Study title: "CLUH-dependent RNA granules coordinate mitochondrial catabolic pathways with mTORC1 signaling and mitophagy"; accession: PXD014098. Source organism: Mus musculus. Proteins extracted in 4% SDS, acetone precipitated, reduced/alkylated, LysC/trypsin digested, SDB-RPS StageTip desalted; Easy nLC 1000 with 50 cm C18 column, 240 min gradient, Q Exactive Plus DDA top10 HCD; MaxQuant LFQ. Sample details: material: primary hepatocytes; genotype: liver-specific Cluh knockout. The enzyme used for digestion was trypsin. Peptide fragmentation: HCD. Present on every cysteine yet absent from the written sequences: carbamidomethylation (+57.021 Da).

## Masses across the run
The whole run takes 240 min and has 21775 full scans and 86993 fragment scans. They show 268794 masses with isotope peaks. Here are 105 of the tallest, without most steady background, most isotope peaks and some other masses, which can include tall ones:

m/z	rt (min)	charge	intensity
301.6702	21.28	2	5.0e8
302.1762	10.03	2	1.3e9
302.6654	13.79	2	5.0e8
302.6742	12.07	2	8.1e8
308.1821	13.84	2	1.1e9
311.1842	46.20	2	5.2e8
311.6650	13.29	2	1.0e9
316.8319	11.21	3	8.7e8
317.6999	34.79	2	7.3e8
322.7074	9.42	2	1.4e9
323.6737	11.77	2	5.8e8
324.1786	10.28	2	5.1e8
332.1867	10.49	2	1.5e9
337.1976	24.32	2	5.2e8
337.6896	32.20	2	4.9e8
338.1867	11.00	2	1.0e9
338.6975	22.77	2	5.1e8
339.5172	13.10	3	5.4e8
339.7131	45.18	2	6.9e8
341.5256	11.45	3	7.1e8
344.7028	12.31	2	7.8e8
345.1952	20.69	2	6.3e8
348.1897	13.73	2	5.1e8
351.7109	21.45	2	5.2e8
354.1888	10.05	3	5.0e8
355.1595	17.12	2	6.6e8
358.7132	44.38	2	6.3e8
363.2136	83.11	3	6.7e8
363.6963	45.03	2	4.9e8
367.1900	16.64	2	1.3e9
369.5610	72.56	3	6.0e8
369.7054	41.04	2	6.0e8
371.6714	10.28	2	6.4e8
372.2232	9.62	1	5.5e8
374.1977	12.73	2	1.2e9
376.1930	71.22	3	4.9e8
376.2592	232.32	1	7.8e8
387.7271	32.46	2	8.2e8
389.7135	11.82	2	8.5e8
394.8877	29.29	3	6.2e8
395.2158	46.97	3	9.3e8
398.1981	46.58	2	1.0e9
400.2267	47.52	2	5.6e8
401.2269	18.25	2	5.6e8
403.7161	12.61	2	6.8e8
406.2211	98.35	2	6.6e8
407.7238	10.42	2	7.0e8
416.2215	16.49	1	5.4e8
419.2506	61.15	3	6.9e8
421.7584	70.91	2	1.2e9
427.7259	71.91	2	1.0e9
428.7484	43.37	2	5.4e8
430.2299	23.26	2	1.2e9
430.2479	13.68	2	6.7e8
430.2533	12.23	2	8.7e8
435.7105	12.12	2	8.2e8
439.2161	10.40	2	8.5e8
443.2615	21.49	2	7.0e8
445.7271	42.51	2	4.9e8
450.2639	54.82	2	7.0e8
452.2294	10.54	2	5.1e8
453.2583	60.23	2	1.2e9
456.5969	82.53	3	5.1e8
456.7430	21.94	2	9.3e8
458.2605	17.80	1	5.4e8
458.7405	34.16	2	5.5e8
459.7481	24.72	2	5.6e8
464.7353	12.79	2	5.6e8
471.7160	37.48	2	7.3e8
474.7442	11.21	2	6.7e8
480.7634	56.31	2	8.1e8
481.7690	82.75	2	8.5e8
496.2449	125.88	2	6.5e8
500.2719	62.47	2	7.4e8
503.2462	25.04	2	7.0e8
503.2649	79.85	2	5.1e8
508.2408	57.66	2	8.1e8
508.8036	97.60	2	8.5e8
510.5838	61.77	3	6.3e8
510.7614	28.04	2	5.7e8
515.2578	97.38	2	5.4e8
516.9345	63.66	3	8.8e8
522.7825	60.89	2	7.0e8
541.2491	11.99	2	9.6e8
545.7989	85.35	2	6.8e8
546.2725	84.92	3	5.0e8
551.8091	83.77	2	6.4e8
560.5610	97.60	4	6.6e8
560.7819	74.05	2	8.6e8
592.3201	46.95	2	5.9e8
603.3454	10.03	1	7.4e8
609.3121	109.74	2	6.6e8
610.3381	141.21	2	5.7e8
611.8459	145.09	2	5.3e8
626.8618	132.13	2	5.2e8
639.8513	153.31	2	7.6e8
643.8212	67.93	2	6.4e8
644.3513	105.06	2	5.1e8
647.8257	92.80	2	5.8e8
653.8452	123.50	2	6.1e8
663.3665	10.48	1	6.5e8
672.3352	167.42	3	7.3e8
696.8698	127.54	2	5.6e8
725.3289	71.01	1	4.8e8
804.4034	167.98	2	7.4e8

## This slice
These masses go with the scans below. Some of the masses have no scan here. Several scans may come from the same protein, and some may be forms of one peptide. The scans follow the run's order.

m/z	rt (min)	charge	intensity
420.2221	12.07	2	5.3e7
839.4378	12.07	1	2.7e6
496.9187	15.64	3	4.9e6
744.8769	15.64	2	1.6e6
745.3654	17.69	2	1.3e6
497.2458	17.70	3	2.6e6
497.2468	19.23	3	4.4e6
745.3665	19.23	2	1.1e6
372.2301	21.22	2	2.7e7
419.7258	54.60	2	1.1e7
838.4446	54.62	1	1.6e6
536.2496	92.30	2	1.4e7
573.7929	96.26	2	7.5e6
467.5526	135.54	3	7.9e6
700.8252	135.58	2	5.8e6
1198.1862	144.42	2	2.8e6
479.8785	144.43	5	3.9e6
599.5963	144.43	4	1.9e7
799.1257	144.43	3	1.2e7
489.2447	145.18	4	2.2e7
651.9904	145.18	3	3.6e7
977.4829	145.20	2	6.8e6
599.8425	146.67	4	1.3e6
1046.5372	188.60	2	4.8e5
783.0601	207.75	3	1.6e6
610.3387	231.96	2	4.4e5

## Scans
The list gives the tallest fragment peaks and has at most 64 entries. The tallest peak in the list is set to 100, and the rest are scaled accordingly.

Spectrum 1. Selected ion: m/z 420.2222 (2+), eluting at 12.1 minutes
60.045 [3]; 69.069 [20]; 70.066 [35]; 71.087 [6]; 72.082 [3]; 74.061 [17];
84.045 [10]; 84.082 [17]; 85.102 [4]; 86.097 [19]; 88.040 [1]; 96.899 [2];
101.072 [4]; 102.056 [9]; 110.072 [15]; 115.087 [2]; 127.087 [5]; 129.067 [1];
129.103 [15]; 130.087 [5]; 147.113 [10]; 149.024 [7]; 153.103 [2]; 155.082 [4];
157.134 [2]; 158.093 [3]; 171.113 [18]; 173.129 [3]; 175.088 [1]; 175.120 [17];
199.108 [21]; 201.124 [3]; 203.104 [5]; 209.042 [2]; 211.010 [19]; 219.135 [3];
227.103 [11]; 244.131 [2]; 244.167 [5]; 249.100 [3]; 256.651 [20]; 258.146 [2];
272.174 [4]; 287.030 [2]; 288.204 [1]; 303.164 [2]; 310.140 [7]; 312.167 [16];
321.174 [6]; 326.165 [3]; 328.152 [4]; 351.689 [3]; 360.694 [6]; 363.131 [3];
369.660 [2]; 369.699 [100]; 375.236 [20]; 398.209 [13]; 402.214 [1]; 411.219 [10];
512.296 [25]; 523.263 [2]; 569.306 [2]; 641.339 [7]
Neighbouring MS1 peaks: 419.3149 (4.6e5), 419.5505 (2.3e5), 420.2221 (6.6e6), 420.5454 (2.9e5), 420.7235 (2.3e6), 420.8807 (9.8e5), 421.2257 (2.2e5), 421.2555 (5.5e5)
Candidate sequences:
#1 TPEHSIR, probability 99%
Protein: UDP-glucuronosyltransferase 1A9 (Ugt1a9, Q62452)
Peak assignments:
m/z 60.045: imm(S)
m/z 70.066: imm(P)
m/z 74.061: a1
m/z 84.045: imm(E-H2O)
m/z 86.097: imm(L/I)
m/z 102.056: imm(E)
m/z 110.072: imm(H)
m/z 158.093: y1-NH3
m/z 171.113: a2
m/z 173.129: int(SI-CO)
m/z 175.120: y1
m/z 199.108: b2
m/z 201.124: int(SI)
m/z 227.103: int(PE)
m/z 256.651: y4^2
m/z 288.204: y2
m/z 310.140: b3-H2O
m/z 312.167: y5-H2O^2
m/z 321.174: y5^2
m/z 328.152: b3
m/z 360.694: y6-H2O^2
m/z 369.699: y6^2
m/z 375.236: y3
m/z 411.219: prec-H2O^2
m/z 512.296: y4
m/z 641.339: y5

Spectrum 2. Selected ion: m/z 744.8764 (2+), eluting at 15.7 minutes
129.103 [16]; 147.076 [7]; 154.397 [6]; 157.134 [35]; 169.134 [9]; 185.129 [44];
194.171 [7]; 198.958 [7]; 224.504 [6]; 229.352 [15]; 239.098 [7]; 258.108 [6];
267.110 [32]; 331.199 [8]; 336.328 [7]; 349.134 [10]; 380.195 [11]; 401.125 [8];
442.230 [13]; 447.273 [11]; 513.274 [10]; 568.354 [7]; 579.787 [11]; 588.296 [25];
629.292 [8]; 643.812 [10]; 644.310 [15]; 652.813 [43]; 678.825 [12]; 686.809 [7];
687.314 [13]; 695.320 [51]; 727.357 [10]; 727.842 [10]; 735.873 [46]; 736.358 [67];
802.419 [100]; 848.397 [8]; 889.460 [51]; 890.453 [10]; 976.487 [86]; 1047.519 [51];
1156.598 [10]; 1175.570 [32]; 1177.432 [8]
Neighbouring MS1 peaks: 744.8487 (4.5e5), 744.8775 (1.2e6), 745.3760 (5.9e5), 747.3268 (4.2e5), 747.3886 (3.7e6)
Candidate sequences:
#1 ALEQASSPSGNGSRK, probability 99%
Protein: Three-prime repair exonuclease 1 (Trex1, Q91XB0)
Peak assignments:
m/z 129.103: y1-H2O
m/z 157.134: a2
m/z 185.129: b2
m/z 258.108: int(EQ)
m/z 442.230: b4
m/z 447.273: y4
m/z 513.274: b5
m/z 579.787: y12-NH3^2
m/z 588.296: y12^2
m/z 643.812: y13-H2O^2
m/z 644.310: y13-NH3^2
m/z 652.813: y13^2
m/z 735.873: prec-H2O^2
m/z 736.358: prec-NH3^2
m/z 802.419: y8
m/z 889.460: y9
m/z 976.487: y10
m/z 1047.519: y11
m/z 1175.570: y12

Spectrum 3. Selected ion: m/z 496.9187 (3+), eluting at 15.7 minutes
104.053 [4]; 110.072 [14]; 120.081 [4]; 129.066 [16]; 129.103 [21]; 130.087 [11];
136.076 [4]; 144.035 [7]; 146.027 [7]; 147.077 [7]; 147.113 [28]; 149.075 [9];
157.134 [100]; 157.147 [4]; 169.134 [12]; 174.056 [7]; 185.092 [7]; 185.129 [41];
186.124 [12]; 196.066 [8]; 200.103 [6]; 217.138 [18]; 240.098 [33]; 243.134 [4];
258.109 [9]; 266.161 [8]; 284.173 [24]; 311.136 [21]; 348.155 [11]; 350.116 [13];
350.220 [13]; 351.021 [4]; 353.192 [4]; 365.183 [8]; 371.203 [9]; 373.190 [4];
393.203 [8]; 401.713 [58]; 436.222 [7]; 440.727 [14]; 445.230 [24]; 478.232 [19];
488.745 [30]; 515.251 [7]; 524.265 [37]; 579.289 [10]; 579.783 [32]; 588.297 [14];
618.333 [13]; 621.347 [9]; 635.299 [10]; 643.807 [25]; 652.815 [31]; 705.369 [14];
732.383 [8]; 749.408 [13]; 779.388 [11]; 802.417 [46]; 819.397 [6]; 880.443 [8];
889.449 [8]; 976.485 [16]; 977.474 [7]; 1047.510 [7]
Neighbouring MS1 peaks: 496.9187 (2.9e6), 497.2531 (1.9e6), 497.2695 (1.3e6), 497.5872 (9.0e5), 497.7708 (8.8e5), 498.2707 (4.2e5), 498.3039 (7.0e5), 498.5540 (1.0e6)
The same neutral mass as scan 2, at another charge and at about the same time. Shared peaks include that scan's b2, y8, y9, y10, y11, y12^2 and y13^2.
Candidate sequences:
#1 ALEQASSPSGNGSRK, probability 99%
Protein: Three-prime repair exonuclease 1 (Trex1, Q91XB0)
Peak assignments:
m/z 129.103: y1-H2O
m/z 130.087: y1-NH3
m/z 147.113: y1
m/z 157.134: a2
m/z 185.092: int(SP)
m/z 185.129: b2
m/z 200.103: int(QA)
m/z 240.098: int(EQ-H2O)
m/z 243.134: int(LE)
m/z 258.109: int(EQ)
m/z 393.203: y8-NH3^2
m/z 401.713: y8^2
m/z 436.222: y9-H2O^2
m/z 445.230: y9^2
m/z 488.745: y10^2
m/z 515.251: y11-H2O^2
m/z 524.265: y11^2
m/z 579.289: y12-H2O^2
m/z 579.783: y12-NH3^2
m/z 588.297: y12^2
m/z 618.333: y6
m/z 643.807: y13-H2O^2
m/z 652.815: y13^2
m/z 705.369: y7
m/z 802.417: y8
m/z 889.449: y9
m/z 976.485: y10
m/z 1047.510: y11

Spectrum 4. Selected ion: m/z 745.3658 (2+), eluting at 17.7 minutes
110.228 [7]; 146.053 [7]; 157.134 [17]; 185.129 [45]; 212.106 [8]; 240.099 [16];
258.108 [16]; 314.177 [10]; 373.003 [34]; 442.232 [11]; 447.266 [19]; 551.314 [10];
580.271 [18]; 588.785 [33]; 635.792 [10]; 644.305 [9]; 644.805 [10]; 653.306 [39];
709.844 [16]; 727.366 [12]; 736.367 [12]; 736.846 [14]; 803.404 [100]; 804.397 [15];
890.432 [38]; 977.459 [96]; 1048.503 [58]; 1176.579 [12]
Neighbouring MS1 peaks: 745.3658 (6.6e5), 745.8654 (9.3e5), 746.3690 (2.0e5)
Against scan 2, this peptide measures about 0.98 Da heavier. Shared peaks include scan 2's b2, b4 and y4. Moved by the same mass, divided by the ion's charge: scan 2's y8 to 803.404, y9 to 890.432, y10 to 977.459, y11 to 1048.503, y12^2 to 588.785.
Candidate sequences:
#1 ALEQASSPSGN[Deamidated]GSRK, probability 95%
Protein: Three-prime repair exonuclease 1 (Trex1, Q91XB0)
Peak assignments:
m/z 157.134: a2
m/z 185.129: b2
m/z 240.099: int(EQ-H2O)
m/z 258.108: int(EQ)
m/z 314.177: b3
m/z 442.232: b4
m/z 447.266: y4
m/z 580.271: y12-NH3^2
m/z 588.785: y12^2
m/z 644.305: y13-H2O^2
m/z 644.805: y13-H2O^2+i
m/z 653.306: y13^2
m/z 709.844: y14^2
m/z 736.367: prec-H2O^2
m/z 736.846: prec-NH3^2
m/z 803.404: y8
m/z 890.432: y9
m/z 977.459: y10
m/z 1048.503: y11
m/z 1176.579: y12

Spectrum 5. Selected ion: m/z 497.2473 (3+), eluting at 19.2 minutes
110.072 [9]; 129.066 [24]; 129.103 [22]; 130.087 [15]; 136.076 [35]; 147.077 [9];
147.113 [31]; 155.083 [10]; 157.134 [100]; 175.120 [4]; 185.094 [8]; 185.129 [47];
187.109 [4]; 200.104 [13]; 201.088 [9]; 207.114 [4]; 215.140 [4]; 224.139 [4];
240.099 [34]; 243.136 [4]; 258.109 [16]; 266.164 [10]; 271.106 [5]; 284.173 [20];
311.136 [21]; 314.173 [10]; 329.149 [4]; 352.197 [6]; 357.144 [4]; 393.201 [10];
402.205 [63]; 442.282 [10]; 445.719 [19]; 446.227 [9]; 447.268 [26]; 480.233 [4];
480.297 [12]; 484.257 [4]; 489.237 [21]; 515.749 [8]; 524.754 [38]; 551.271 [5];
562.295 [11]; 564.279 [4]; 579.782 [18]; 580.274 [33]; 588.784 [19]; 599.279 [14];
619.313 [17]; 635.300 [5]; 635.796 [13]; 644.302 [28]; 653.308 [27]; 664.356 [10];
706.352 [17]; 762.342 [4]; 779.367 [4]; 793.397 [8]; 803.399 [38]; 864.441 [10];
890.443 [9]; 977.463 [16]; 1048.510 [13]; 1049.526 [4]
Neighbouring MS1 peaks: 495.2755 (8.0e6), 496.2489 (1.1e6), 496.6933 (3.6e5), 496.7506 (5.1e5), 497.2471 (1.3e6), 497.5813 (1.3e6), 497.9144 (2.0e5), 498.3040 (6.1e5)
Same neutral mass as scan 4, at another charge, but 2 min later. Shared peaks include scan 4's b3, y4, y8, y9, y10, y11, y12^2 and y13^2.
Candidate sequences:
#1 ALEQASSPSGN[Deamidated]GSRK, probability 99%
Protein: Three-prime repair exonuclease 1 (Trex1, Q91XB0)
Peak assignments:
m/z 129.103: y1-H2O
m/z 130.087: y1-NH3
m/z 147.113: y1
m/z 157.134: a2
m/z 185.094: int(SP)
m/z 185.129: b2
m/z 200.104: int(QA)
m/z 215.140: int(LE-CO)
m/z 224.139: y4^2
m/z 240.099: int(EQ-H2O)
m/z 243.136: int(LE)
m/z 258.109: int(EQ)
m/z 311.136: int(EQA-H2O)
m/z 314.173: b3
m/z 329.149: int(EQA)
m/z 357.144: int(PSGN[Deamidated])
m/z 393.201: y8-H2O^2
m/z 402.205: y8^2
m/z 445.719: y9^2
m/z 447.268: y4
m/z 480.233: y10-H2O^2
m/z 489.237: y10^2
m/z 515.749: y11-H2O^2
m/z 524.754: y11^2
m/z 562.295: y5
m/z 579.782: y12-H2O^2
m/z 580.274: y12-NH3^2
m/z 588.784: y12^2
m/z 619.313: y6
m/z 644.302: y13-H2O^2
m/z 653.308: y13^2
m/z 706.352: y7
m/z 803.399: y8
m/z 890.443: y9
m/z 977.463: y10
m/z 1048.510: y11

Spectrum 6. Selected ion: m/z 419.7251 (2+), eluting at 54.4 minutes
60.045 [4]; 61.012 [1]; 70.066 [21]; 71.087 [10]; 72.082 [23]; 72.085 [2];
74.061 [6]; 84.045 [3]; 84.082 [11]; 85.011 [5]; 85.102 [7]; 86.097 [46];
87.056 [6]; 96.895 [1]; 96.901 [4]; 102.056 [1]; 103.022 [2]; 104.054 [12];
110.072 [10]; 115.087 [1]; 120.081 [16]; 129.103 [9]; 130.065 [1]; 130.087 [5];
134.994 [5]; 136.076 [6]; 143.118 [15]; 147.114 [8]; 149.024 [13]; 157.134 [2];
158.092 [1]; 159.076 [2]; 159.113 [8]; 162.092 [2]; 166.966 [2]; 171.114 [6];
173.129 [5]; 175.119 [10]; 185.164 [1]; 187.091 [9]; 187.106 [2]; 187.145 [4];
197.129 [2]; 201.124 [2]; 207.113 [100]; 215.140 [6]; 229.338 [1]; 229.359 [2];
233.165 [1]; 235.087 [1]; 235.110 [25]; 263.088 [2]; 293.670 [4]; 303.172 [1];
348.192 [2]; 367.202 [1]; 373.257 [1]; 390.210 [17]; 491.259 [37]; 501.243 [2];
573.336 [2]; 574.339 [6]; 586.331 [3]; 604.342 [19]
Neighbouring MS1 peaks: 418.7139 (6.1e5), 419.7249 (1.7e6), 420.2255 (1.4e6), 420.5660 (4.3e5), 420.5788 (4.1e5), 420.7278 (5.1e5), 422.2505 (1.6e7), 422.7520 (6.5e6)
Candidate sequences:
#1 SFLTGSAR, probability 90%
Protein: UDP-glucuronosyltransferase 1A9 (Ugt1a9, Q62452)
Peak assignments:
m/z 60.045: a1
m/z 74.061: imm(T)
m/z 86.097: imm(L/I)
m/z 120.081: imm(F)
m/z 158.092: y1-NH3
m/z 159.076: int(TG)
m/z 175.119: y1
m/z 187.145: int(LT-CO)
m/z 197.129: int(LT-H2O)
m/z 207.113: a2
m/z 215.140: int(LT)
m/z 235.110: b2
m/z 293.670: y6-H2O^2
m/z 348.192: b3
m/z 367.202: y7-H2O^2
m/z 390.210: y4
m/z 491.259: y5
m/z 586.331: y6-H2O
m/z 604.342: y6

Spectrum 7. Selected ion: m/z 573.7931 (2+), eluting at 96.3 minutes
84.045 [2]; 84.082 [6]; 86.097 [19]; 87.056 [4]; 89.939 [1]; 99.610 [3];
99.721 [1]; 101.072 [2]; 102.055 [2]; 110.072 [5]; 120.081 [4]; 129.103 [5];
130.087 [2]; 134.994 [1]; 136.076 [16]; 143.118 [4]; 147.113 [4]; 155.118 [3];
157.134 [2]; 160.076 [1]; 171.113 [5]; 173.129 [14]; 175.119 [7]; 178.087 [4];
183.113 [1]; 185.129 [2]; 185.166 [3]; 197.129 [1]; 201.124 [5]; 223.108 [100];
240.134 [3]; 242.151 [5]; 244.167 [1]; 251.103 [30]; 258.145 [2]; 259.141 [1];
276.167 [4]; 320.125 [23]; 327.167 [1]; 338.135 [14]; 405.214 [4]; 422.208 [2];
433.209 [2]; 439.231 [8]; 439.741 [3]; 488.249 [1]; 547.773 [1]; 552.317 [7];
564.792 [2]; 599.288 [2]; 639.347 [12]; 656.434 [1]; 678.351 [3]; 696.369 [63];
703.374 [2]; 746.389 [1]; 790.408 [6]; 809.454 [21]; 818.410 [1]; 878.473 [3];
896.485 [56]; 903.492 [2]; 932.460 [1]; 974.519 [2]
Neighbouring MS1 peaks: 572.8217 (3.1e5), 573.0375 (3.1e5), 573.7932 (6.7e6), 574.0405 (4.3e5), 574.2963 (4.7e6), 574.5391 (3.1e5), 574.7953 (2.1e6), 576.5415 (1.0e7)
Candidate sequences:
#1 SYSLGSIYTR, probability 99%
Protein: Three-prime repair exonuclease 1 (Trex1, Q91XB0)
Peak assignments:
m/z 86.097: imm(L/I)
m/z 136.076: imm(Y)
m/z 143.118: int(LG-CO)
m/z 171.113: int(LG)
m/z 173.129: int(SL-CO)
m/z 175.119: y1
m/z 183.113: int(SL-H2O)
m/z 201.124: int(SL)
m/z 223.108: a2
m/z 240.134: int(SLG-H2O)
m/z 251.103: b2
m/z 258.145: int(SLG)
m/z 259.141: y2-NH3
m/z 276.167: y2
m/z 320.125: b3-H2O
m/z 338.135: b3
m/z 422.208: y3-NH3
m/z 433.209: b4-H2O
m/z 439.231: y3
m/z 439.741: y8-H2O^2
m/z 552.317: y4
m/z 564.792: prec-H2O^2
m/z 639.347: y5
m/z 696.369: y6
m/z 809.454: y7
m/z 878.473: y8-H2O
m/z 896.485: y8

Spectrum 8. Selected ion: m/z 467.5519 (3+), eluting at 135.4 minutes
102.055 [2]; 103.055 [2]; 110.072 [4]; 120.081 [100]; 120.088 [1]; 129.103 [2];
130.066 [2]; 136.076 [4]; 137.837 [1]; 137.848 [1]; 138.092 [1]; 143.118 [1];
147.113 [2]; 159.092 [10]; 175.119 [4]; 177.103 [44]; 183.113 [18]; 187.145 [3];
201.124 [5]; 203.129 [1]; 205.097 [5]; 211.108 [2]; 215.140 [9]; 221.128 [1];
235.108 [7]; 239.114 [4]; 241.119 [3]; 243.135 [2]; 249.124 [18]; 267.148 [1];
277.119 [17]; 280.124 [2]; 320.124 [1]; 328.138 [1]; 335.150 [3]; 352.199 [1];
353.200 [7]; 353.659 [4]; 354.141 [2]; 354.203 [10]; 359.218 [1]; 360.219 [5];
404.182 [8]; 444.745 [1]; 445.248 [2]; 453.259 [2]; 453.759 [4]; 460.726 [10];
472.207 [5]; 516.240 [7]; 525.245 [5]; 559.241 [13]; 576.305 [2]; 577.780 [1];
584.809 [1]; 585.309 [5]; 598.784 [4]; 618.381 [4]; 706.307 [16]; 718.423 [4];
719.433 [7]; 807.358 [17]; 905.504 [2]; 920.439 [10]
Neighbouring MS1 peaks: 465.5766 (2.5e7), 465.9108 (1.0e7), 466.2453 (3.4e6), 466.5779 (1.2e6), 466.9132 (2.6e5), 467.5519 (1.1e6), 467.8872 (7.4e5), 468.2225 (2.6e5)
Candidate sequences:
#1 GFFELTFSHCR, probability 99%
Protein: UDP-glucuronosyltransferase 1A9 (Ugt1a9, Q62452)
Peak assignments:
m/z 102.055: imm(E)
m/z 110.072: imm(H)
m/z 120.081: imm(F)
m/z 175.119: y1
m/z 177.103: a2
m/z 187.145: int(LT-CO)
m/z 205.097: b2
m/z 215.140: int(LT)
m/z 221.128: int(TF-CO)
m/z 235.108: int(FS)
m/z 243.135: int(EL)
m/z 249.124: int(TF)
m/z 277.119: int(FE)
m/z 280.124: y4^2
m/z 335.150: y2
m/z 353.659: y5^2
m/z 404.182: y6^2
m/z 460.726: y7^2
m/z 472.207: y3
m/z 516.240: y8-H2O^2
m/z 525.245: y8^2
m/z 559.241: y4
m/z 598.784: y9^2
m/z 706.307: y5
m/z 807.358: y6
m/z 920.439: y7

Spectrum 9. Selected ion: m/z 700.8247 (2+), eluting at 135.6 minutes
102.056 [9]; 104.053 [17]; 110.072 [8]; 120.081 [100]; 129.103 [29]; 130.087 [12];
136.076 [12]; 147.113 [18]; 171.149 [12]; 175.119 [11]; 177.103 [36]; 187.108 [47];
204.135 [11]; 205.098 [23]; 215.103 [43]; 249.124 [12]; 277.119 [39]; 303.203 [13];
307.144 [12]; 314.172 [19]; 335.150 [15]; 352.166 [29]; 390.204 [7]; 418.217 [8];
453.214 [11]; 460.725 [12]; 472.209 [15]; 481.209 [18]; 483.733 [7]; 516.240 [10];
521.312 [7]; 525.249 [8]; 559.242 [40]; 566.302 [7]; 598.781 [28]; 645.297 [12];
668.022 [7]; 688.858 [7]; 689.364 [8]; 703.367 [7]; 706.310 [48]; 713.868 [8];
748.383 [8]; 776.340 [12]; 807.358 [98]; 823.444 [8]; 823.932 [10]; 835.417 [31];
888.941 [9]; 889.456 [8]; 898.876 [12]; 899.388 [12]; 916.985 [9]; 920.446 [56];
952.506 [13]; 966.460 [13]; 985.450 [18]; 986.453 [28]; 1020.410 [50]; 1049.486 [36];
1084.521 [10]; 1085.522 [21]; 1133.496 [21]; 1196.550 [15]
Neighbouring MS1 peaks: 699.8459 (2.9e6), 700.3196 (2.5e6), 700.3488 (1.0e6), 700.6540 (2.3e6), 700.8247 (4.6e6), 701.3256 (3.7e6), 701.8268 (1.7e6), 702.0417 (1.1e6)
The same neutral mass as scan 8, at another charge and at about the same time. Recurring here: that scan's y3, y4, y5, y6, y7, y7^2, y8^2 and y9^2.
Candidate sequences:
#1 GFFELTFSHCR, probability 99%
Protein: UDP-glucuronosyltransferase 1A9 (Ugt1a9, Q62452)
Peak assignments:
m/z 102.056: imm(E)
m/z 110.072: imm(H)
m/z 120.081: imm(F)
m/z 175.119: y1
m/z 177.103: a2
m/z 205.098: b2
m/z 249.124: int(TF)
m/z 277.119: int(FE)
m/z 335.150: y2
m/z 352.166: b3
m/z 390.204: int(FEL)
m/z 453.214: a4
m/z 460.725: y7^2
m/z 472.209: y3
m/z 481.209: b4
m/z 516.240: y8-H2O^2
m/z 525.249: y8^2
m/z 559.242: y4
m/z 598.781: y9^2
m/z 706.310: y5
m/z 807.358: y6
m/z 920.446: y7
m/z 1049.486: y8
m/z 1196.550: y9

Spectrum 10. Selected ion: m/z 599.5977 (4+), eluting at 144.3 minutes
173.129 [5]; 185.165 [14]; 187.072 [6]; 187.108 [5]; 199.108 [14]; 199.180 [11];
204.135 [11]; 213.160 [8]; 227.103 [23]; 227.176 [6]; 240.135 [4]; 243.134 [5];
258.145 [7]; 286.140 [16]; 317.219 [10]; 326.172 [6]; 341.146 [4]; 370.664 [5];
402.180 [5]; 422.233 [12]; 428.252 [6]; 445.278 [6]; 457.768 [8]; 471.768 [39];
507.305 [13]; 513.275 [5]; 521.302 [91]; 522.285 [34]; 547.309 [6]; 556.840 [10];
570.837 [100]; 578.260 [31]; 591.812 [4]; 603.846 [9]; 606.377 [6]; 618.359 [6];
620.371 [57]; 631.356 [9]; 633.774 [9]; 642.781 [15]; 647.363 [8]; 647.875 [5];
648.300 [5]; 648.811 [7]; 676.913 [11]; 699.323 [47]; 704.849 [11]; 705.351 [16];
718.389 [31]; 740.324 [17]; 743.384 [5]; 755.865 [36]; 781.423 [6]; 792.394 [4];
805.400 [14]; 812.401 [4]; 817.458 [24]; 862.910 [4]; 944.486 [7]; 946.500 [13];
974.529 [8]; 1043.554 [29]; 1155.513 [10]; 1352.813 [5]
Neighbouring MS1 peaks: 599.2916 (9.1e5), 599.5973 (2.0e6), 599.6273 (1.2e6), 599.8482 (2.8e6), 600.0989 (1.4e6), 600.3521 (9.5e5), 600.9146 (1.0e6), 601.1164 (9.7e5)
Candidate sequences:
#1 LIHRGHEVVVVIPEVSWQLGK, probability 99%
Protein: UDP-glucuronosyltransferase 1A9 (Ugt1a9, Q62452)
Peak assignments:
m/z 185.165: int(VI-CO)
m/z 187.108: y2-NH3
m/z 199.108: int(PE-CO)
m/z 199.180: a2
m/z 204.135: y2
m/z 213.160: int(VI)
m/z 227.103: int(PE)
m/z 227.176: b2
m/z 317.219: y3
m/z 326.172: int(PEV)
m/z 402.180: int(SWQ)
m/z 422.233: b7^2
m/z 428.252: y4-NH3
m/z 445.278: y4
m/z 471.768: b8^2
m/z 513.275: y9-H2O^2
m/z 521.302: b9^2
m/z 522.285: y9^2
m/z 570.837: b10^2
m/z 620.371: b11^2
m/z 631.356: y5
m/z 676.913: b12^2
m/z 718.389: y6
m/z 817.458: y7
m/z 946.500: y8
m/z 1043.554: y9
m/z 1352.813: b12

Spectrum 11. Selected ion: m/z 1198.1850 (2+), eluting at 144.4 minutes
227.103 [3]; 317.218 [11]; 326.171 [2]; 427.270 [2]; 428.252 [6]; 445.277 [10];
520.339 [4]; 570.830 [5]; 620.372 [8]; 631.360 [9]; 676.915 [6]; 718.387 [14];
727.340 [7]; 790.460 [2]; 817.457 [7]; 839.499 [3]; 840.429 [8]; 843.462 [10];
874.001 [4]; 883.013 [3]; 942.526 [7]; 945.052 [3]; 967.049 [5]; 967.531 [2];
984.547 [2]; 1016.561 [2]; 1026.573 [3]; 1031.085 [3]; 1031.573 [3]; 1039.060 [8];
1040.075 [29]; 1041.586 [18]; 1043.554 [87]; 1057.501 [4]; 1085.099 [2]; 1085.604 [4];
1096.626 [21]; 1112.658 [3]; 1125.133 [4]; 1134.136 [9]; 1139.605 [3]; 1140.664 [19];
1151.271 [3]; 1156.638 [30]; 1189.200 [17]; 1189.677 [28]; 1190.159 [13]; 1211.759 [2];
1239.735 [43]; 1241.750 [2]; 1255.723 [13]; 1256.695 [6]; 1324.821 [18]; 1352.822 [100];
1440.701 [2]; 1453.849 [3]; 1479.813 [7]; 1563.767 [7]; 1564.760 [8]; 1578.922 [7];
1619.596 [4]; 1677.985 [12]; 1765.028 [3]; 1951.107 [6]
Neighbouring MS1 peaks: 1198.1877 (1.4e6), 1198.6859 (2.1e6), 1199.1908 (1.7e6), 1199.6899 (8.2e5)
The same neutral mass as scan 10, in a different charge state and at about the same time. Recurring here: that scan's b12, b12^2, y3, y4, y5, y6, y7 and y9.
Candidate sequences:
#1 LIHRGHEVVVVIPEVSWQLGK, probability 99%
Protein: UDP-glucuronosyltransferase 1A9 (Ugt1a9, Q62452)
Peak assignments:
m/z 227.103: int(PE)
m/z 317.218: y3
m/z 326.171: int(PEV)
m/z 427.270: y4-H2O
m/z 428.252: y4-NH3
m/z 445.277: y4
m/z 520.339: b4
m/z 570.830: b10^2
m/z 620.372: b11^2
m/z 631.360: y5
m/z 676.915: b12^2
m/z 718.387: y6
m/z 727.340: int(PEVSWQ)
m/z 817.457: y7
m/z 839.499: b15^2
m/z 843.462: b7
m/z 874.001: b16-H2O^2
m/z 883.013: b16^2
m/z 942.526: b8
m/z 967.049: b17-H2O^2
m/z 967.531: b17-NH3^2
m/z 1016.561: y18^2
m/z 1031.085: b18-H2O^2
m/z 1031.573: b18-NH3^2
m/z 1040.075: b18^2
m/z 1041.586: b9
m/z 1043.554: y9
m/z 1085.099: y19^2
m/z 1085.604: y19^2+i
m/z 1096.626: b19^2
m/z 1125.133: b20^2
m/z 1139.605: y10-NH3
m/z 1140.664: b10
m/z 1156.638: y10
m/z 1189.200: prec-H2O^2
m/z 1189.677: prec-NH3^2
m/z 1239.735: b11
m/z 1255.723: y11
m/z 1324.821: a12
m/z 1352.822: b12
m/z 1453.849: y13
m/z 1578.922: b14
m/z 1677.985: b15
m/z 1765.028: b16
m/z 1951.107: b17

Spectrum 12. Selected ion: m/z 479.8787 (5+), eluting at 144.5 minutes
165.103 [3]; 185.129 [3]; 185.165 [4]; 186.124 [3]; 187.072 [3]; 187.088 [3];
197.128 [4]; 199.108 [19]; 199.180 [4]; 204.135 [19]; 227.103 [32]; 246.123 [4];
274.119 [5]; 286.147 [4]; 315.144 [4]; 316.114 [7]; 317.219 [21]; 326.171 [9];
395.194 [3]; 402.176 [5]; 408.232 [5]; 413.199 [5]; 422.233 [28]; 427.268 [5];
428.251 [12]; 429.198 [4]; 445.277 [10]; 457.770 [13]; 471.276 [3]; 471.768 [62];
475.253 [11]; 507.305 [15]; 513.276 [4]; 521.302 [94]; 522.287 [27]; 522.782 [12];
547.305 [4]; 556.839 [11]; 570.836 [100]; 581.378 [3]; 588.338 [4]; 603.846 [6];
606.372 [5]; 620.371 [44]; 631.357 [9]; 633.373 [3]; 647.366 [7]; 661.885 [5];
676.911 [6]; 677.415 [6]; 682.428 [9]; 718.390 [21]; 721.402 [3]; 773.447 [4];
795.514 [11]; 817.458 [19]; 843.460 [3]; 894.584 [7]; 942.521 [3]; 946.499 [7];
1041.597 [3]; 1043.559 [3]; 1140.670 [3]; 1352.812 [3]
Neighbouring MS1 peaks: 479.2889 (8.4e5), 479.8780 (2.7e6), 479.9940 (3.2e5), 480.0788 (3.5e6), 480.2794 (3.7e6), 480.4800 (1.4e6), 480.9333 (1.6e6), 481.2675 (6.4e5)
The same neutral mass as scan 11, at another charge and at about the same time. Shared peaks include that scan's b12, b12^2, y3, y4, y5, y6, y7 and y9.
Candidate sequences:
#1 LIHRGHEVVVVIPEVSWQLGK, probability 99%
Protein: UDP-glucuronosyltransferase 1A9 (Ugt1a9, Q62452)
Peak assignments:
m/z 186.124: y2-H2O
m/z 199.108: int(PE-CO)
m/z 199.180: a2
m/z 204.135: y2
m/z 227.103: int(PE)
m/z 246.123: int(SW-CO)
m/z 274.119: int(SW)
m/z 315.144: int(WQ)
m/z 317.219: y3
m/z 326.171: int(PEV)
m/z 402.176: int(SWQ)
m/z 422.233: b7^2
m/z 427.268: y4-H2O
m/z 428.251: y4-NH3
m/z 445.277: y4
m/z 471.768: b8^2
m/z 513.276: y9-H2O^2
m/z 521.302: b9^2
m/z 570.836: b10^2
m/z 620.371: b11^2
m/z 631.357: y5
m/z 676.911: b12^2
m/z 677.415: b12^2+i
m/z 718.390: y6
m/z 817.458: y7
m/z 843.460: b7
m/z 942.521: b8
m/z 946.499: y8
m/z 1041.597: b9
m/z 1043.559: y9
m/z 1140.670: b10
m/z 1352.812: b12

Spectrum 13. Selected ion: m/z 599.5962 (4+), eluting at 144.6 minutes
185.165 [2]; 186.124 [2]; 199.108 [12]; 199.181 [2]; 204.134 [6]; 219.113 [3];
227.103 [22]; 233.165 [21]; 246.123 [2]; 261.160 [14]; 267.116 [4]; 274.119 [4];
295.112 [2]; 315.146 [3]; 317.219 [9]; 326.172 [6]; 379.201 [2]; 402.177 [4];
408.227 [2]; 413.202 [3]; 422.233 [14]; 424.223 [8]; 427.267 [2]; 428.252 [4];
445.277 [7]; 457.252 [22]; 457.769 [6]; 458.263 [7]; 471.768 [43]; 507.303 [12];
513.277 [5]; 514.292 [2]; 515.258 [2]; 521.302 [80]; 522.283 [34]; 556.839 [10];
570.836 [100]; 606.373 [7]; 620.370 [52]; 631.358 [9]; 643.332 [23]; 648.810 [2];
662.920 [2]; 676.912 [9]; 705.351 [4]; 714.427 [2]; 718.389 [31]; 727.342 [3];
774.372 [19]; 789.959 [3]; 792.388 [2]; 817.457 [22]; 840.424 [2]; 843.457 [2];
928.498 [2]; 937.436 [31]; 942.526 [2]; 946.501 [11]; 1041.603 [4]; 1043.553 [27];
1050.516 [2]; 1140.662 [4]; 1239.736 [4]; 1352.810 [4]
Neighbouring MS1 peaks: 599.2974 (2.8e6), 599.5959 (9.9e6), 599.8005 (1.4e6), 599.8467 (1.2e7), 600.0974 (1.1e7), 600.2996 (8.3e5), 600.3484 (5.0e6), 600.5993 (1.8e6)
The same neutral mass as scan 11, at another charge and at about the same time. Shared peaks include that scan's b12, b12^2, y3, y4, y5, y6, y7 and y9.
Candidate sequences:
#1 LIHRGHEVVVVIPEVSWQLGK, probability 99%
Protein: UDP-glucuronosyltransferase 1A9 (Ugt1a9, Q62452)
Peak assignments:
m/z 186.124: y2-H2O
m/z 199.108: int(PE-CO)
m/z 199.181: a2
m/z 204.134: y2
m/z 227.103: int(PE)
m/z 246.123: int(SW-CO)
m/z 274.119: int(SW)
m/z 315.146: int(WQ)
m/z 317.219: y3
m/z 326.172: int(PEV)
m/z 402.177: int(SWQ)
m/z 413.202: int(PEVS)
m/z 422.233: b7^2
m/z 427.267: y4-H2O
m/z 428.252: y4-NH3
m/z 445.277: y4
m/z 471.768: b8^2
m/z 513.277: y9-H2O^2
m/z 515.258: int(SWQL)
m/z 521.302: b9^2
m/z 522.283: y9^2
m/z 570.836: b10^2
m/z 620.370: b11^2
m/z 631.358: y5
m/z 676.912: b12^2
m/z 718.389: y6
m/z 727.342: int(PEVSWQ)
m/z 789.959: b14^2
m/z 817.457: y7
m/z 843.457: b7
m/z 928.498: y8-H2O
m/z 942.526: b8
m/z 946.501: y8
m/z 1041.603: b9
m/z 1043.553: y9
m/z 1140.662: b10
m/z 1239.736: b11
m/z 1352.810: b12

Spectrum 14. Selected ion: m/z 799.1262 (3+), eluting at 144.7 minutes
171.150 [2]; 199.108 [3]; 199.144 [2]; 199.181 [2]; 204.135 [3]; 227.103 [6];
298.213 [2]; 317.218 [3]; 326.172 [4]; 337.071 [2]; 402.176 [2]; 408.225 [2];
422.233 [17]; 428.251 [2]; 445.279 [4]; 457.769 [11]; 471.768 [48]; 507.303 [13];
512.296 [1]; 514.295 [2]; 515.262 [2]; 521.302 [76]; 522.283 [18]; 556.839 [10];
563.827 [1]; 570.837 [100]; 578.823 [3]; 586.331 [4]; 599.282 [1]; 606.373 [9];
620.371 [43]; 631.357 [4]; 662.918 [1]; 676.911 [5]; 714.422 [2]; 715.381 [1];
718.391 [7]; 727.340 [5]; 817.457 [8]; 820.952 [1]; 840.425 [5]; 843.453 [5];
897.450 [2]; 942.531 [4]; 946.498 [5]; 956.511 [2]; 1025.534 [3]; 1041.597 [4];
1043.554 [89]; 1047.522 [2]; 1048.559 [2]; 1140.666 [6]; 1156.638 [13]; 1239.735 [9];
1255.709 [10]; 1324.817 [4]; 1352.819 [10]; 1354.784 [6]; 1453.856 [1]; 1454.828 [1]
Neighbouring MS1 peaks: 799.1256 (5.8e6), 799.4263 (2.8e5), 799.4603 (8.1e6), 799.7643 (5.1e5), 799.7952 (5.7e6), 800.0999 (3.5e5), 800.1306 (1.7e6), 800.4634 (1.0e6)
The same neutral mass as scan 12, in a different charge state and at about the same time. Shared peaks include that scan's y2, y3, y4, y5, y6, y7, y8 and y9.
Candidate sequences:
#1 LIHRGHEVVVVIPEVSWQLGK, probability 99%
Protein: UDP-glucuronosyltransferase 1A9 (Ugt1a9, Q62452)
Peak assignments:
m/z 171.150: int(VV-CO)
m/z 199.108: int(PE-CO)
m/z 199.144: int(VV)
m/z 199.181: a2
m/z 204.135: y2
m/z 227.103: int(PE)
m/z 298.213: int(VVV)
m/z 317.218: y3
m/z 326.172: int(PEV)
m/z 402.176: int(SWQ)
m/z 422.233: b7^2
m/z 428.251: y4-NH3
m/z 445.279: y4
m/z 471.768: b8^2
m/z 512.296: b9-H2O^2
m/z 515.262: int(SWQL)
m/z 521.302: b9^2
m/z 522.283: y9^2
m/z 570.837: b10^2
m/z 578.823: y10^2
m/z 599.282: int(PEVSW)
m/z 620.371: b11^2
m/z 631.357: y5
m/z 676.911: b12^2
m/z 714.422: b6
m/z 718.391: y6
m/z 727.340: int(PEVSWQ)
m/z 817.457: y7
m/z 843.453: b7
m/z 942.531: b8
m/z 946.498: y8
m/z 1025.534: y9-H2O
m/z 1041.597: b9
m/z 1043.554: y9
m/z 1140.666: b10
m/z 1156.638: y10
m/z 1239.735: b11
m/z 1255.709: y11
m/z 1324.817: a12
m/z 1352.819: b12
m/z 1354.784: y12
m/z 1453.856: y13

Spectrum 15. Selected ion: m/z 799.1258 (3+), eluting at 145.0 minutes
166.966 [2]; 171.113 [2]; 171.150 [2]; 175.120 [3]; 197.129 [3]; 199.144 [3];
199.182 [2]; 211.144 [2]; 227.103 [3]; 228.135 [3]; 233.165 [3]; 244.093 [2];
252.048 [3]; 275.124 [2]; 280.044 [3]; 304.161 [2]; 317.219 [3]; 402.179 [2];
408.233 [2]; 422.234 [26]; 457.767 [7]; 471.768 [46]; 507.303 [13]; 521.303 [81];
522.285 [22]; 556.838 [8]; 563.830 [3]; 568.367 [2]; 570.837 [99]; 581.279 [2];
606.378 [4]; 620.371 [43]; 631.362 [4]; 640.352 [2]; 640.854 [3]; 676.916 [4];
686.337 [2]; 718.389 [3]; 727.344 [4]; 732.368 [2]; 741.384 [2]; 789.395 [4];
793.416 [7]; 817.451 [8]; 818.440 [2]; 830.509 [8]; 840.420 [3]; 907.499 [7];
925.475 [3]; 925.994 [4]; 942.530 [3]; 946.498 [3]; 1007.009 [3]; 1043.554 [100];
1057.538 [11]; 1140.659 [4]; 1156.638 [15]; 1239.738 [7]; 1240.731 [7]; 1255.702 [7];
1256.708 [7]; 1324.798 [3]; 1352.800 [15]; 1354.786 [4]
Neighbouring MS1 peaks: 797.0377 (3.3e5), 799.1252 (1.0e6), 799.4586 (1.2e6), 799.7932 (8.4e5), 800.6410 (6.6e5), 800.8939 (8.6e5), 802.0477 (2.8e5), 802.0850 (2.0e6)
Same neutral mass as scan 13, in a different charge state and at about the same time. Shared peaks include scan 13's b12^2, y3, y5, y6, y7, y8, y9 and y9^2.
Candidate sequences:
#1 LIHRGHEVVVVIPEVSWQLGK, probability 99%
Protein: UDP-glucuronosyltransferase 1A9 (Ugt1a9, Q62452)
Peak assignments:
m/z 171.113: int(LG)
m/z 171.150: int(VV-CO)
m/z 199.144: int(VV)
m/z 199.182: a2
m/z 211.144: int(IP)
m/z 227.103: int(PE)
m/z 317.219: y3
m/z 402.179: int(SWQ)
m/z 422.234: b7^2
m/z 471.768: b8^2
m/z 521.303: b9^2
m/z 522.285: y9^2
m/z 570.837: b10^2
m/z 620.371: b11^2
m/z 631.362: y5
m/z 676.916: b12^2
m/z 718.389: y6
m/z 727.344: int(PEVSWQ)
m/z 817.451: y7
m/z 942.530: b8
m/z 946.498: y8
m/z 1043.554: y9
m/z 1140.659: b10
m/z 1156.638: y10
m/z 1239.738: b11
m/z 1240.731: b11+i
m/z 1255.702: y11
m/z 1256.708: y11+i
m/z 1354.786: y12

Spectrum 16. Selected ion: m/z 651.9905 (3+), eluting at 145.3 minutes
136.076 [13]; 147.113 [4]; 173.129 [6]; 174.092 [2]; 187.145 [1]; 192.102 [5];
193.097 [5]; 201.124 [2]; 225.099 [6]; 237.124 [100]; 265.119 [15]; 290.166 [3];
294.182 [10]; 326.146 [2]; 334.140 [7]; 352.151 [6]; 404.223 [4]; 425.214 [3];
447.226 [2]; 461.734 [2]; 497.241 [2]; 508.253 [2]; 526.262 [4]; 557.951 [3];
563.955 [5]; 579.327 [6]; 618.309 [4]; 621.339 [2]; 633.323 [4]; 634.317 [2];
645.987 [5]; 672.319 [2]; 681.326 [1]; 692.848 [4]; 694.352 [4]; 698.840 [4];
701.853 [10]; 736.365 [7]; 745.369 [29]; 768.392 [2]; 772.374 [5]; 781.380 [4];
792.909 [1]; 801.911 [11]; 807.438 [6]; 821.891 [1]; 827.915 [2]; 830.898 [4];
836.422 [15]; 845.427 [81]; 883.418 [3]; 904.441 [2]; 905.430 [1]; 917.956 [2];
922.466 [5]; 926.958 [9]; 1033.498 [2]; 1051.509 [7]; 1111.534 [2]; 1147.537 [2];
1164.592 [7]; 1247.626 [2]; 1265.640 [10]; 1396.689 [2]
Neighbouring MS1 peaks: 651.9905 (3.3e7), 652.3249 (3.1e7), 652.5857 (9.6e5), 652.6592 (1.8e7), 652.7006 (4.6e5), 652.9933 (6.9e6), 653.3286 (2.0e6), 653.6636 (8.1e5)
Candidate sequences:
#1 TYSISHTLEDLDREFK, probability 99%
Protein: UDP-glucuronosyltransferase 1A9 (Ugt1a9, Q62452)
Peak assignments:
m/z 136.076: imm(Y)
m/z 147.113: y1
m/z 173.129: int(SI-CO)
m/z 201.124: int(SI)
m/z 225.099: int(SH)
m/z 237.124: a2
m/z 265.119: b2
m/z 290.166: y4^2
m/z 294.182: y2
m/z 326.146: int(SHT)
m/z 334.140: b3-H2O
m/z 352.151: b3
m/z 404.223: y6^2
m/z 425.214: int(SISH)
m/z 447.226: b4-H2O
m/z 461.734: y7^2
m/z 526.262: y8^2
m/z 563.955: y14^3
m/z 579.327: y4
m/z 618.309: y15^3
m/z 633.323: y10^2
m/z 645.987: prec-H2O^3
m/z 692.848: y11-H2O^2
m/z 694.352: y5
m/z 701.853: y11^2
m/z 736.365: y12-H2O^2
m/z 745.369: y12^2
m/z 792.909: y13-H2O^2
m/z 801.911: y13^2
m/z 807.438: y6
m/z 821.891: b14-H2O^2
m/z 830.898: b14^2
m/z 836.422: y14-H2O^2
m/z 845.427: y14^2
m/z 917.956: y15-H2O^2
m/z 922.466: y7
m/z 926.958: y15^2
m/z 1033.498: y8-H2O
m/z 1051.509: y8
m/z 1147.537: b10
m/z 1164.592: y9
m/z 1247.626: y10-H2O
m/z 1265.640: y10

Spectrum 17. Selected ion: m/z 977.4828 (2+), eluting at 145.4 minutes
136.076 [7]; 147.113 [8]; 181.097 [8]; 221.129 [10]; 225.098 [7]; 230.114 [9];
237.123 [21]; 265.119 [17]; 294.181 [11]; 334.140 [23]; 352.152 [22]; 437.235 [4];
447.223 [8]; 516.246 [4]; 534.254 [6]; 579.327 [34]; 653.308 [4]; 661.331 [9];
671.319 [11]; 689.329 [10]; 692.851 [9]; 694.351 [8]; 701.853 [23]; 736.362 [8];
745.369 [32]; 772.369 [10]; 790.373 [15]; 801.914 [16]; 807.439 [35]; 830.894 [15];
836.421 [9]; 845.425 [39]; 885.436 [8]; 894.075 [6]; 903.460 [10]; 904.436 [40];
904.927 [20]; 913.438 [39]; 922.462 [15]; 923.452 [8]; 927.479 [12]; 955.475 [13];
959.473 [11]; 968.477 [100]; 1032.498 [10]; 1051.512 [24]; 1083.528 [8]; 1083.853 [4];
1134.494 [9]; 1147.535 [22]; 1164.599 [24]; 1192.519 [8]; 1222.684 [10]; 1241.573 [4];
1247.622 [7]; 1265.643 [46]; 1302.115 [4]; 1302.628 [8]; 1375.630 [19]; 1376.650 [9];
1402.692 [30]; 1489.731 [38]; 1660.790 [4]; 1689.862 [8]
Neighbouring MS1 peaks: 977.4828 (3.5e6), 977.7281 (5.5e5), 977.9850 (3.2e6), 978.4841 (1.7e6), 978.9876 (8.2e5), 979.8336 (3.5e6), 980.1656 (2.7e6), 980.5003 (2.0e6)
The same neutral mass as scan 16, in a different charge state and at about the same time. Recurring here: that scan's y7, y8, y9, y10, y11^2, y12^2, y13^2 and y14^2.
Candidate sequences:
#1 TYSISHTLEDLDREFK, probability 99%
Protein: UDP-glucuronosyltransferase 1A9 (Ugt1a9, Q62452)
Peak assignments:
m/z 136.076: imm(Y)
m/z 147.113: y1
m/z 225.098: int(SH)
m/z 237.123: a2
m/z 265.119: b2
m/z 294.181: y2
m/z 334.140: b3-H2O
m/z 352.152: b3
m/z 447.223: b4-H2O
m/z 534.254: b5-H2O
m/z 579.327: y4
m/z 661.331: a6
m/z 671.319: b6-H2O
m/z 689.329: b6
m/z 692.851: y11-H2O^2
m/z 694.351: y5
m/z 701.853: y11^2
m/z 736.362: y12-H2O^2
m/z 745.369: y12^2
m/z 772.369: b7-H2O
m/z 790.373: b7
m/z 801.914: y13^2
m/z 807.439: y6
m/z 830.894: b14^2
m/z 836.421: y14-H2O^2
m/z 845.425: y14^2
m/z 885.436: b8-H2O
m/z 903.460: b8
m/z 904.436: b15^2
m/z 922.462: y7
m/z 968.477: prec-H2O^2
m/z 1032.498: b9
m/z 1051.512: y8
m/z 1147.535: b10
m/z 1164.599: y9
m/z 1247.622: y10-H2O
m/z 1265.643: y10
m/z 1375.630: b12
m/z 1402.692: y11
m/z 1489.731: y12
m/z 1660.790: b14
m/z 1689.862: y14

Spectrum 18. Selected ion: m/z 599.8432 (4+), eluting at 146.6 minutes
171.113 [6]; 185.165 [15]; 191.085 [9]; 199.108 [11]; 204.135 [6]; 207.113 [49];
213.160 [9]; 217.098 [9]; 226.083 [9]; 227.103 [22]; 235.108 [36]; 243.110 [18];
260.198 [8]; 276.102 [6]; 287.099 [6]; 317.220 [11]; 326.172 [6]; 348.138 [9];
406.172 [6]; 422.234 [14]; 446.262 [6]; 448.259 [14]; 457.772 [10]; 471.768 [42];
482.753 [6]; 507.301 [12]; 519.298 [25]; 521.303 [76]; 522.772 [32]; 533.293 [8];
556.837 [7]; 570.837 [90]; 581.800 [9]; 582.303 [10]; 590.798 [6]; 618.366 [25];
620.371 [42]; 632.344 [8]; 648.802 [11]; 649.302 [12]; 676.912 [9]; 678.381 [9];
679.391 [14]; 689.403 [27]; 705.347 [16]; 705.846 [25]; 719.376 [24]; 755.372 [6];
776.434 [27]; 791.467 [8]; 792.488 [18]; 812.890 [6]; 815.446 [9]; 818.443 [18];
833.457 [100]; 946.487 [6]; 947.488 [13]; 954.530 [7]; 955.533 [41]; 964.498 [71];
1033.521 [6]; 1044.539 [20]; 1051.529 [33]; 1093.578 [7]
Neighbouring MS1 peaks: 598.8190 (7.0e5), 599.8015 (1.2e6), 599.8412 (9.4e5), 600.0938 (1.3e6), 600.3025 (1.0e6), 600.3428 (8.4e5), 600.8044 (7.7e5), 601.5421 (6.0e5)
Compared with scan 10, the neutral mass is about 0.98 Da heavier. The peaks in common include scan 10's b7^2, b8^2, b9^2, b10^2, b11^2, b12^2, y2 and y3. Moved by the same mass: scan 10's y4 to 446.262, y5 to 632.344, y6 to 719.376, y7 to 818.443, y8 to 947.488.
Candidate sequences:
#1 LIHRGHEVVVVIPEVSWQ[Deamidated]LGK, probability 99%
Protein: UDP-glucuronosyltransferase 1A9 (Ugt1a9, Q62452)
Peak assignments:
m/z 171.113: int(LG)
m/z 185.165: int(VI-CO)
m/z 199.108: int(PE-CO)
m/z 204.135: y2
m/z 213.160: int(VI)
m/z 227.103: int(PE)
m/z 317.220: y3
m/z 326.172: int(PEV)
m/z 422.234: b7^2
m/z 446.262: y4
m/z 471.768: b8^2
m/z 521.303: b9^2
m/z 522.772: y9^2
m/z 570.837: b10^2
m/z 620.371: b11^2
m/z 632.344: y5
m/z 676.912: b12^2
m/z 678.381: y12^2
m/z 719.376: y6
m/z 818.443: y7
m/z 833.457: y15-NH3^2
m/z 947.488: y8
m/z 1044.539: y9

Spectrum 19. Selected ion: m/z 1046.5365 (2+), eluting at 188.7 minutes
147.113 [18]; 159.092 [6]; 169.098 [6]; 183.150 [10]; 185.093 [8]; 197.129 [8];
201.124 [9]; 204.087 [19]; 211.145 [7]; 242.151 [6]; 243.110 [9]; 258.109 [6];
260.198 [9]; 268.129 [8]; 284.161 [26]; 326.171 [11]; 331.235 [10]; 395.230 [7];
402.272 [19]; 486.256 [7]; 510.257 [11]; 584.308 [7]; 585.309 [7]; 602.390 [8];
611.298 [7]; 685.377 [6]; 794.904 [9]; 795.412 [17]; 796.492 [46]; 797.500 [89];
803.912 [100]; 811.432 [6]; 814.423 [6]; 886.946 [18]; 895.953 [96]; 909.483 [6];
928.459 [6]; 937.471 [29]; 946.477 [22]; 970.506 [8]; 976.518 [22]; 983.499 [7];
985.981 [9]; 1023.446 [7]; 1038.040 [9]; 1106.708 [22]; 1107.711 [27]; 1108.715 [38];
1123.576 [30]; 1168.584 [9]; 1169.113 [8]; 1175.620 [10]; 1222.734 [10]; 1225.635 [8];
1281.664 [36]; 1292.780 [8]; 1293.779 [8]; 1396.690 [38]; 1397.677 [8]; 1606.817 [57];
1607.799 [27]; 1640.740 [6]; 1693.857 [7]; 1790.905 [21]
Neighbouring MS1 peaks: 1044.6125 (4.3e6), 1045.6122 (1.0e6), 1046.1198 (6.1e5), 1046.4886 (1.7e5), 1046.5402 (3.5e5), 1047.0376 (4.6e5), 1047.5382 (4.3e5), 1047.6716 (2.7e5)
Candidate sequences:
#1 LSTPSPLDGTFCVDSIAALK, probability 99%
Protein: Three-prime repair exonuclease 1 (Trex1, Q91XB0)
Peak assignments:
m/z 147.113: y1
m/z 183.150: int(PL-CO)
m/z 185.093: int(PS)
m/z 201.124: b2
m/z 211.145: int(PL)
m/z 260.198: y2
m/z 284.161: b3-H2O
m/z 326.171: int(PLD)
m/z 331.235: y3
m/z 395.230: int(PSPL)
m/z 402.272: y4
m/z 486.256: b5
m/z 510.257: int(PSPLD)
m/z 602.390: y6
m/z 794.904: y15-H2O^2
m/z 795.412: y15-H2O^2+i
m/z 803.912: y15^2
m/z 811.432: b8
m/z 886.946: y17-H2O^2
m/z 895.953: y17^2
m/z 937.471: y18-H2O^2
m/z 946.477: y18^2
m/z 976.518: y9
m/z 1123.576: y10
m/z 1281.664: y12
m/z 1396.690: y13
m/z 1606.817: y15
m/z 1693.857: y16
m/z 1790.905: y17

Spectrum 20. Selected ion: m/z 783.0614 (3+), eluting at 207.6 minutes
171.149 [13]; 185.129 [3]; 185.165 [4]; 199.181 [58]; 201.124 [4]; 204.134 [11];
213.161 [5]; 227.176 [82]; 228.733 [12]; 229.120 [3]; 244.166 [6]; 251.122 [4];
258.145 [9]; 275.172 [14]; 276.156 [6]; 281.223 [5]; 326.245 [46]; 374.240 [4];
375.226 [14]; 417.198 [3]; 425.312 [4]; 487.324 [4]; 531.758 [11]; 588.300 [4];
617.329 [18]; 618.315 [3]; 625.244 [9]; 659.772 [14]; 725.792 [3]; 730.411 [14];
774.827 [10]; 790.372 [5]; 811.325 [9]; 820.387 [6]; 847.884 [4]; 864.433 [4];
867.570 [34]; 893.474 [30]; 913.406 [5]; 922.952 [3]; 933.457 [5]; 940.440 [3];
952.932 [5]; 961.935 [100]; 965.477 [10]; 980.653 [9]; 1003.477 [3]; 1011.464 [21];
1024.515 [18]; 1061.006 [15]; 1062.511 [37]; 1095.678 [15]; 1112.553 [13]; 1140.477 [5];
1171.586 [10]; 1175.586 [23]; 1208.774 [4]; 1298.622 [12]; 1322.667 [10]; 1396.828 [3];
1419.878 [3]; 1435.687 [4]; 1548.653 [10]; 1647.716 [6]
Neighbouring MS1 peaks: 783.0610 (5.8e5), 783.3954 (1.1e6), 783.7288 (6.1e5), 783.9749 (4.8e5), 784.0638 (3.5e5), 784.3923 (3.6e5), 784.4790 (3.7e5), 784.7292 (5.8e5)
Candidate sequences:
#1 LLVVPMDGSHWFTMQMVVEK, probability 99%
Protein: UDP-glucuronosyltransferase 1A9 (Ugt1a9, Q62452)
Peak assignments:
m/z 185.165: int(LV-CO)
m/z 199.181: a2
m/z 201.124: int(VE-CO)
m/z 213.161: int(LV)
m/z 227.176: b2
m/z 229.120: int(VE)
m/z 258.145: y2-H2O
m/z 276.156: y2
m/z 326.245: b3
m/z 375.226: y3
m/z 425.312: b4
m/z 588.300: y5-NH3
m/z 618.315: b11^2
m/z 625.244: int(PMDGSH)
m/z 790.372: y13^2
m/z 847.884: y14^2
m/z 864.433: y7
m/z 913.406: y15^2
m/z 952.932: y16-H2O^2
m/z 961.935: y16^2
m/z 965.477: y8
m/z 1011.464: y17^2
m/z 1061.006: y18^2
m/z 1112.553: y9
m/z 1298.622: y10
m/z 1435.687: y11

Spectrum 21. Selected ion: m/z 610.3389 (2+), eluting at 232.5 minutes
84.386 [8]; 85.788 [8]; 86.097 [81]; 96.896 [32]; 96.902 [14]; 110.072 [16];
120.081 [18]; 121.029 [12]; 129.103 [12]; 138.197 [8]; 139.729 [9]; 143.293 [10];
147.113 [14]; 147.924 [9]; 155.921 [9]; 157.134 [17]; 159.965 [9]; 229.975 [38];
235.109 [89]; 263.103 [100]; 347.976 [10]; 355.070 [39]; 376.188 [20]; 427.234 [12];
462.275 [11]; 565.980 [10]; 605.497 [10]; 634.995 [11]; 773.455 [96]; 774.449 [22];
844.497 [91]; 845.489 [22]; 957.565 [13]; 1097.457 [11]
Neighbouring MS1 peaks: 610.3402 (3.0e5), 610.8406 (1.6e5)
Candidate sequences: none found

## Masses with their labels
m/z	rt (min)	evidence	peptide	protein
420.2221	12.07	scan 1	TPEHSIR	Ugt1a9
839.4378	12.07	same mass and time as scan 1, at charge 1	TPEHSIR	Ugt1a9
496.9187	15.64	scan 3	ALEQASSPSGNGSRK	Trex1
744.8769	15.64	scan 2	ALEQASSPSGNGSRK	Trex1
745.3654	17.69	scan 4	ALEQASSPSGN[Deamidated]GSRK	Trex1
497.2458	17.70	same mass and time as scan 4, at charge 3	ALEQASSPSGN[Deamidated]GSRK	Trex1
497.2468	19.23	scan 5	ALEQASSPSGN[Deamidated]GSRK	Trex1
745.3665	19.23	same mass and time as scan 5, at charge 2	ALEQASSPSGN[Deamidated]GSRK	Trex1
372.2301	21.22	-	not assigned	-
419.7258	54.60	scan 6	SFLTGSAR	Ugt1a9
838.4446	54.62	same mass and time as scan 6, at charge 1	SFLTGSAR	Ugt1a9
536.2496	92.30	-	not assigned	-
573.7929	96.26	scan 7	SYSLGSIYTR	Trex1
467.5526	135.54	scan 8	GFFELTFSHCR	Ugt1a9
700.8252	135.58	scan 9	GFFELTFSHCR	Ugt1a9
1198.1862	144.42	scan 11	LIHRGHEVVVVIPEVSWQLGK	Ugt1a9
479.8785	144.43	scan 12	LIHRGHEVVVVIPEVSWQLGK	Ugt1a9
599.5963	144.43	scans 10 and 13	LIHRGHEVVVVIPEVSWQLGK	Ugt1a9
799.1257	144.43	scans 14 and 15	LIHRGHEVVVVIPEVSWQLGK	Ugt1a9
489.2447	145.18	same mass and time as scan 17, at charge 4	TYSISHTLEDLDREFK	Ugt1a9
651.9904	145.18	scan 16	TYSISHTLEDLDREFK	Ugt1a9
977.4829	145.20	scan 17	TYSISHTLEDLDREFK	Ugt1a9
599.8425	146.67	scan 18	LIHRGHEVVVVIPEVSWQ[Deamidated]LGK	Ugt1a9
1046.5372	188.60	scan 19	LSTPSPLDGTFCVDSIAALK	Trex1
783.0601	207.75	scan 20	LLVVPMDGSHWFTMQMVVEK	Ugt1a9
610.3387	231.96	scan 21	not assigned	-

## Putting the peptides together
- Scans 1, 6, 8, 9, 10, 11, 12, 13, 14, 15, 16, 17, 18 and 20: 6 peptides of UDP-glucuronosyltransferase 1A9 (Ugt1a9, Q62452). These scans cover residues 26-66, 74-89 and 98-123 of its 528 residues.
- Scans 2, 3, 4, 5, 7 and 19: 3 peptides of Three-prime repair exonuclease 1 (Trex1, Q91XB0). These scans cover residues 141-185 of its 314 residues.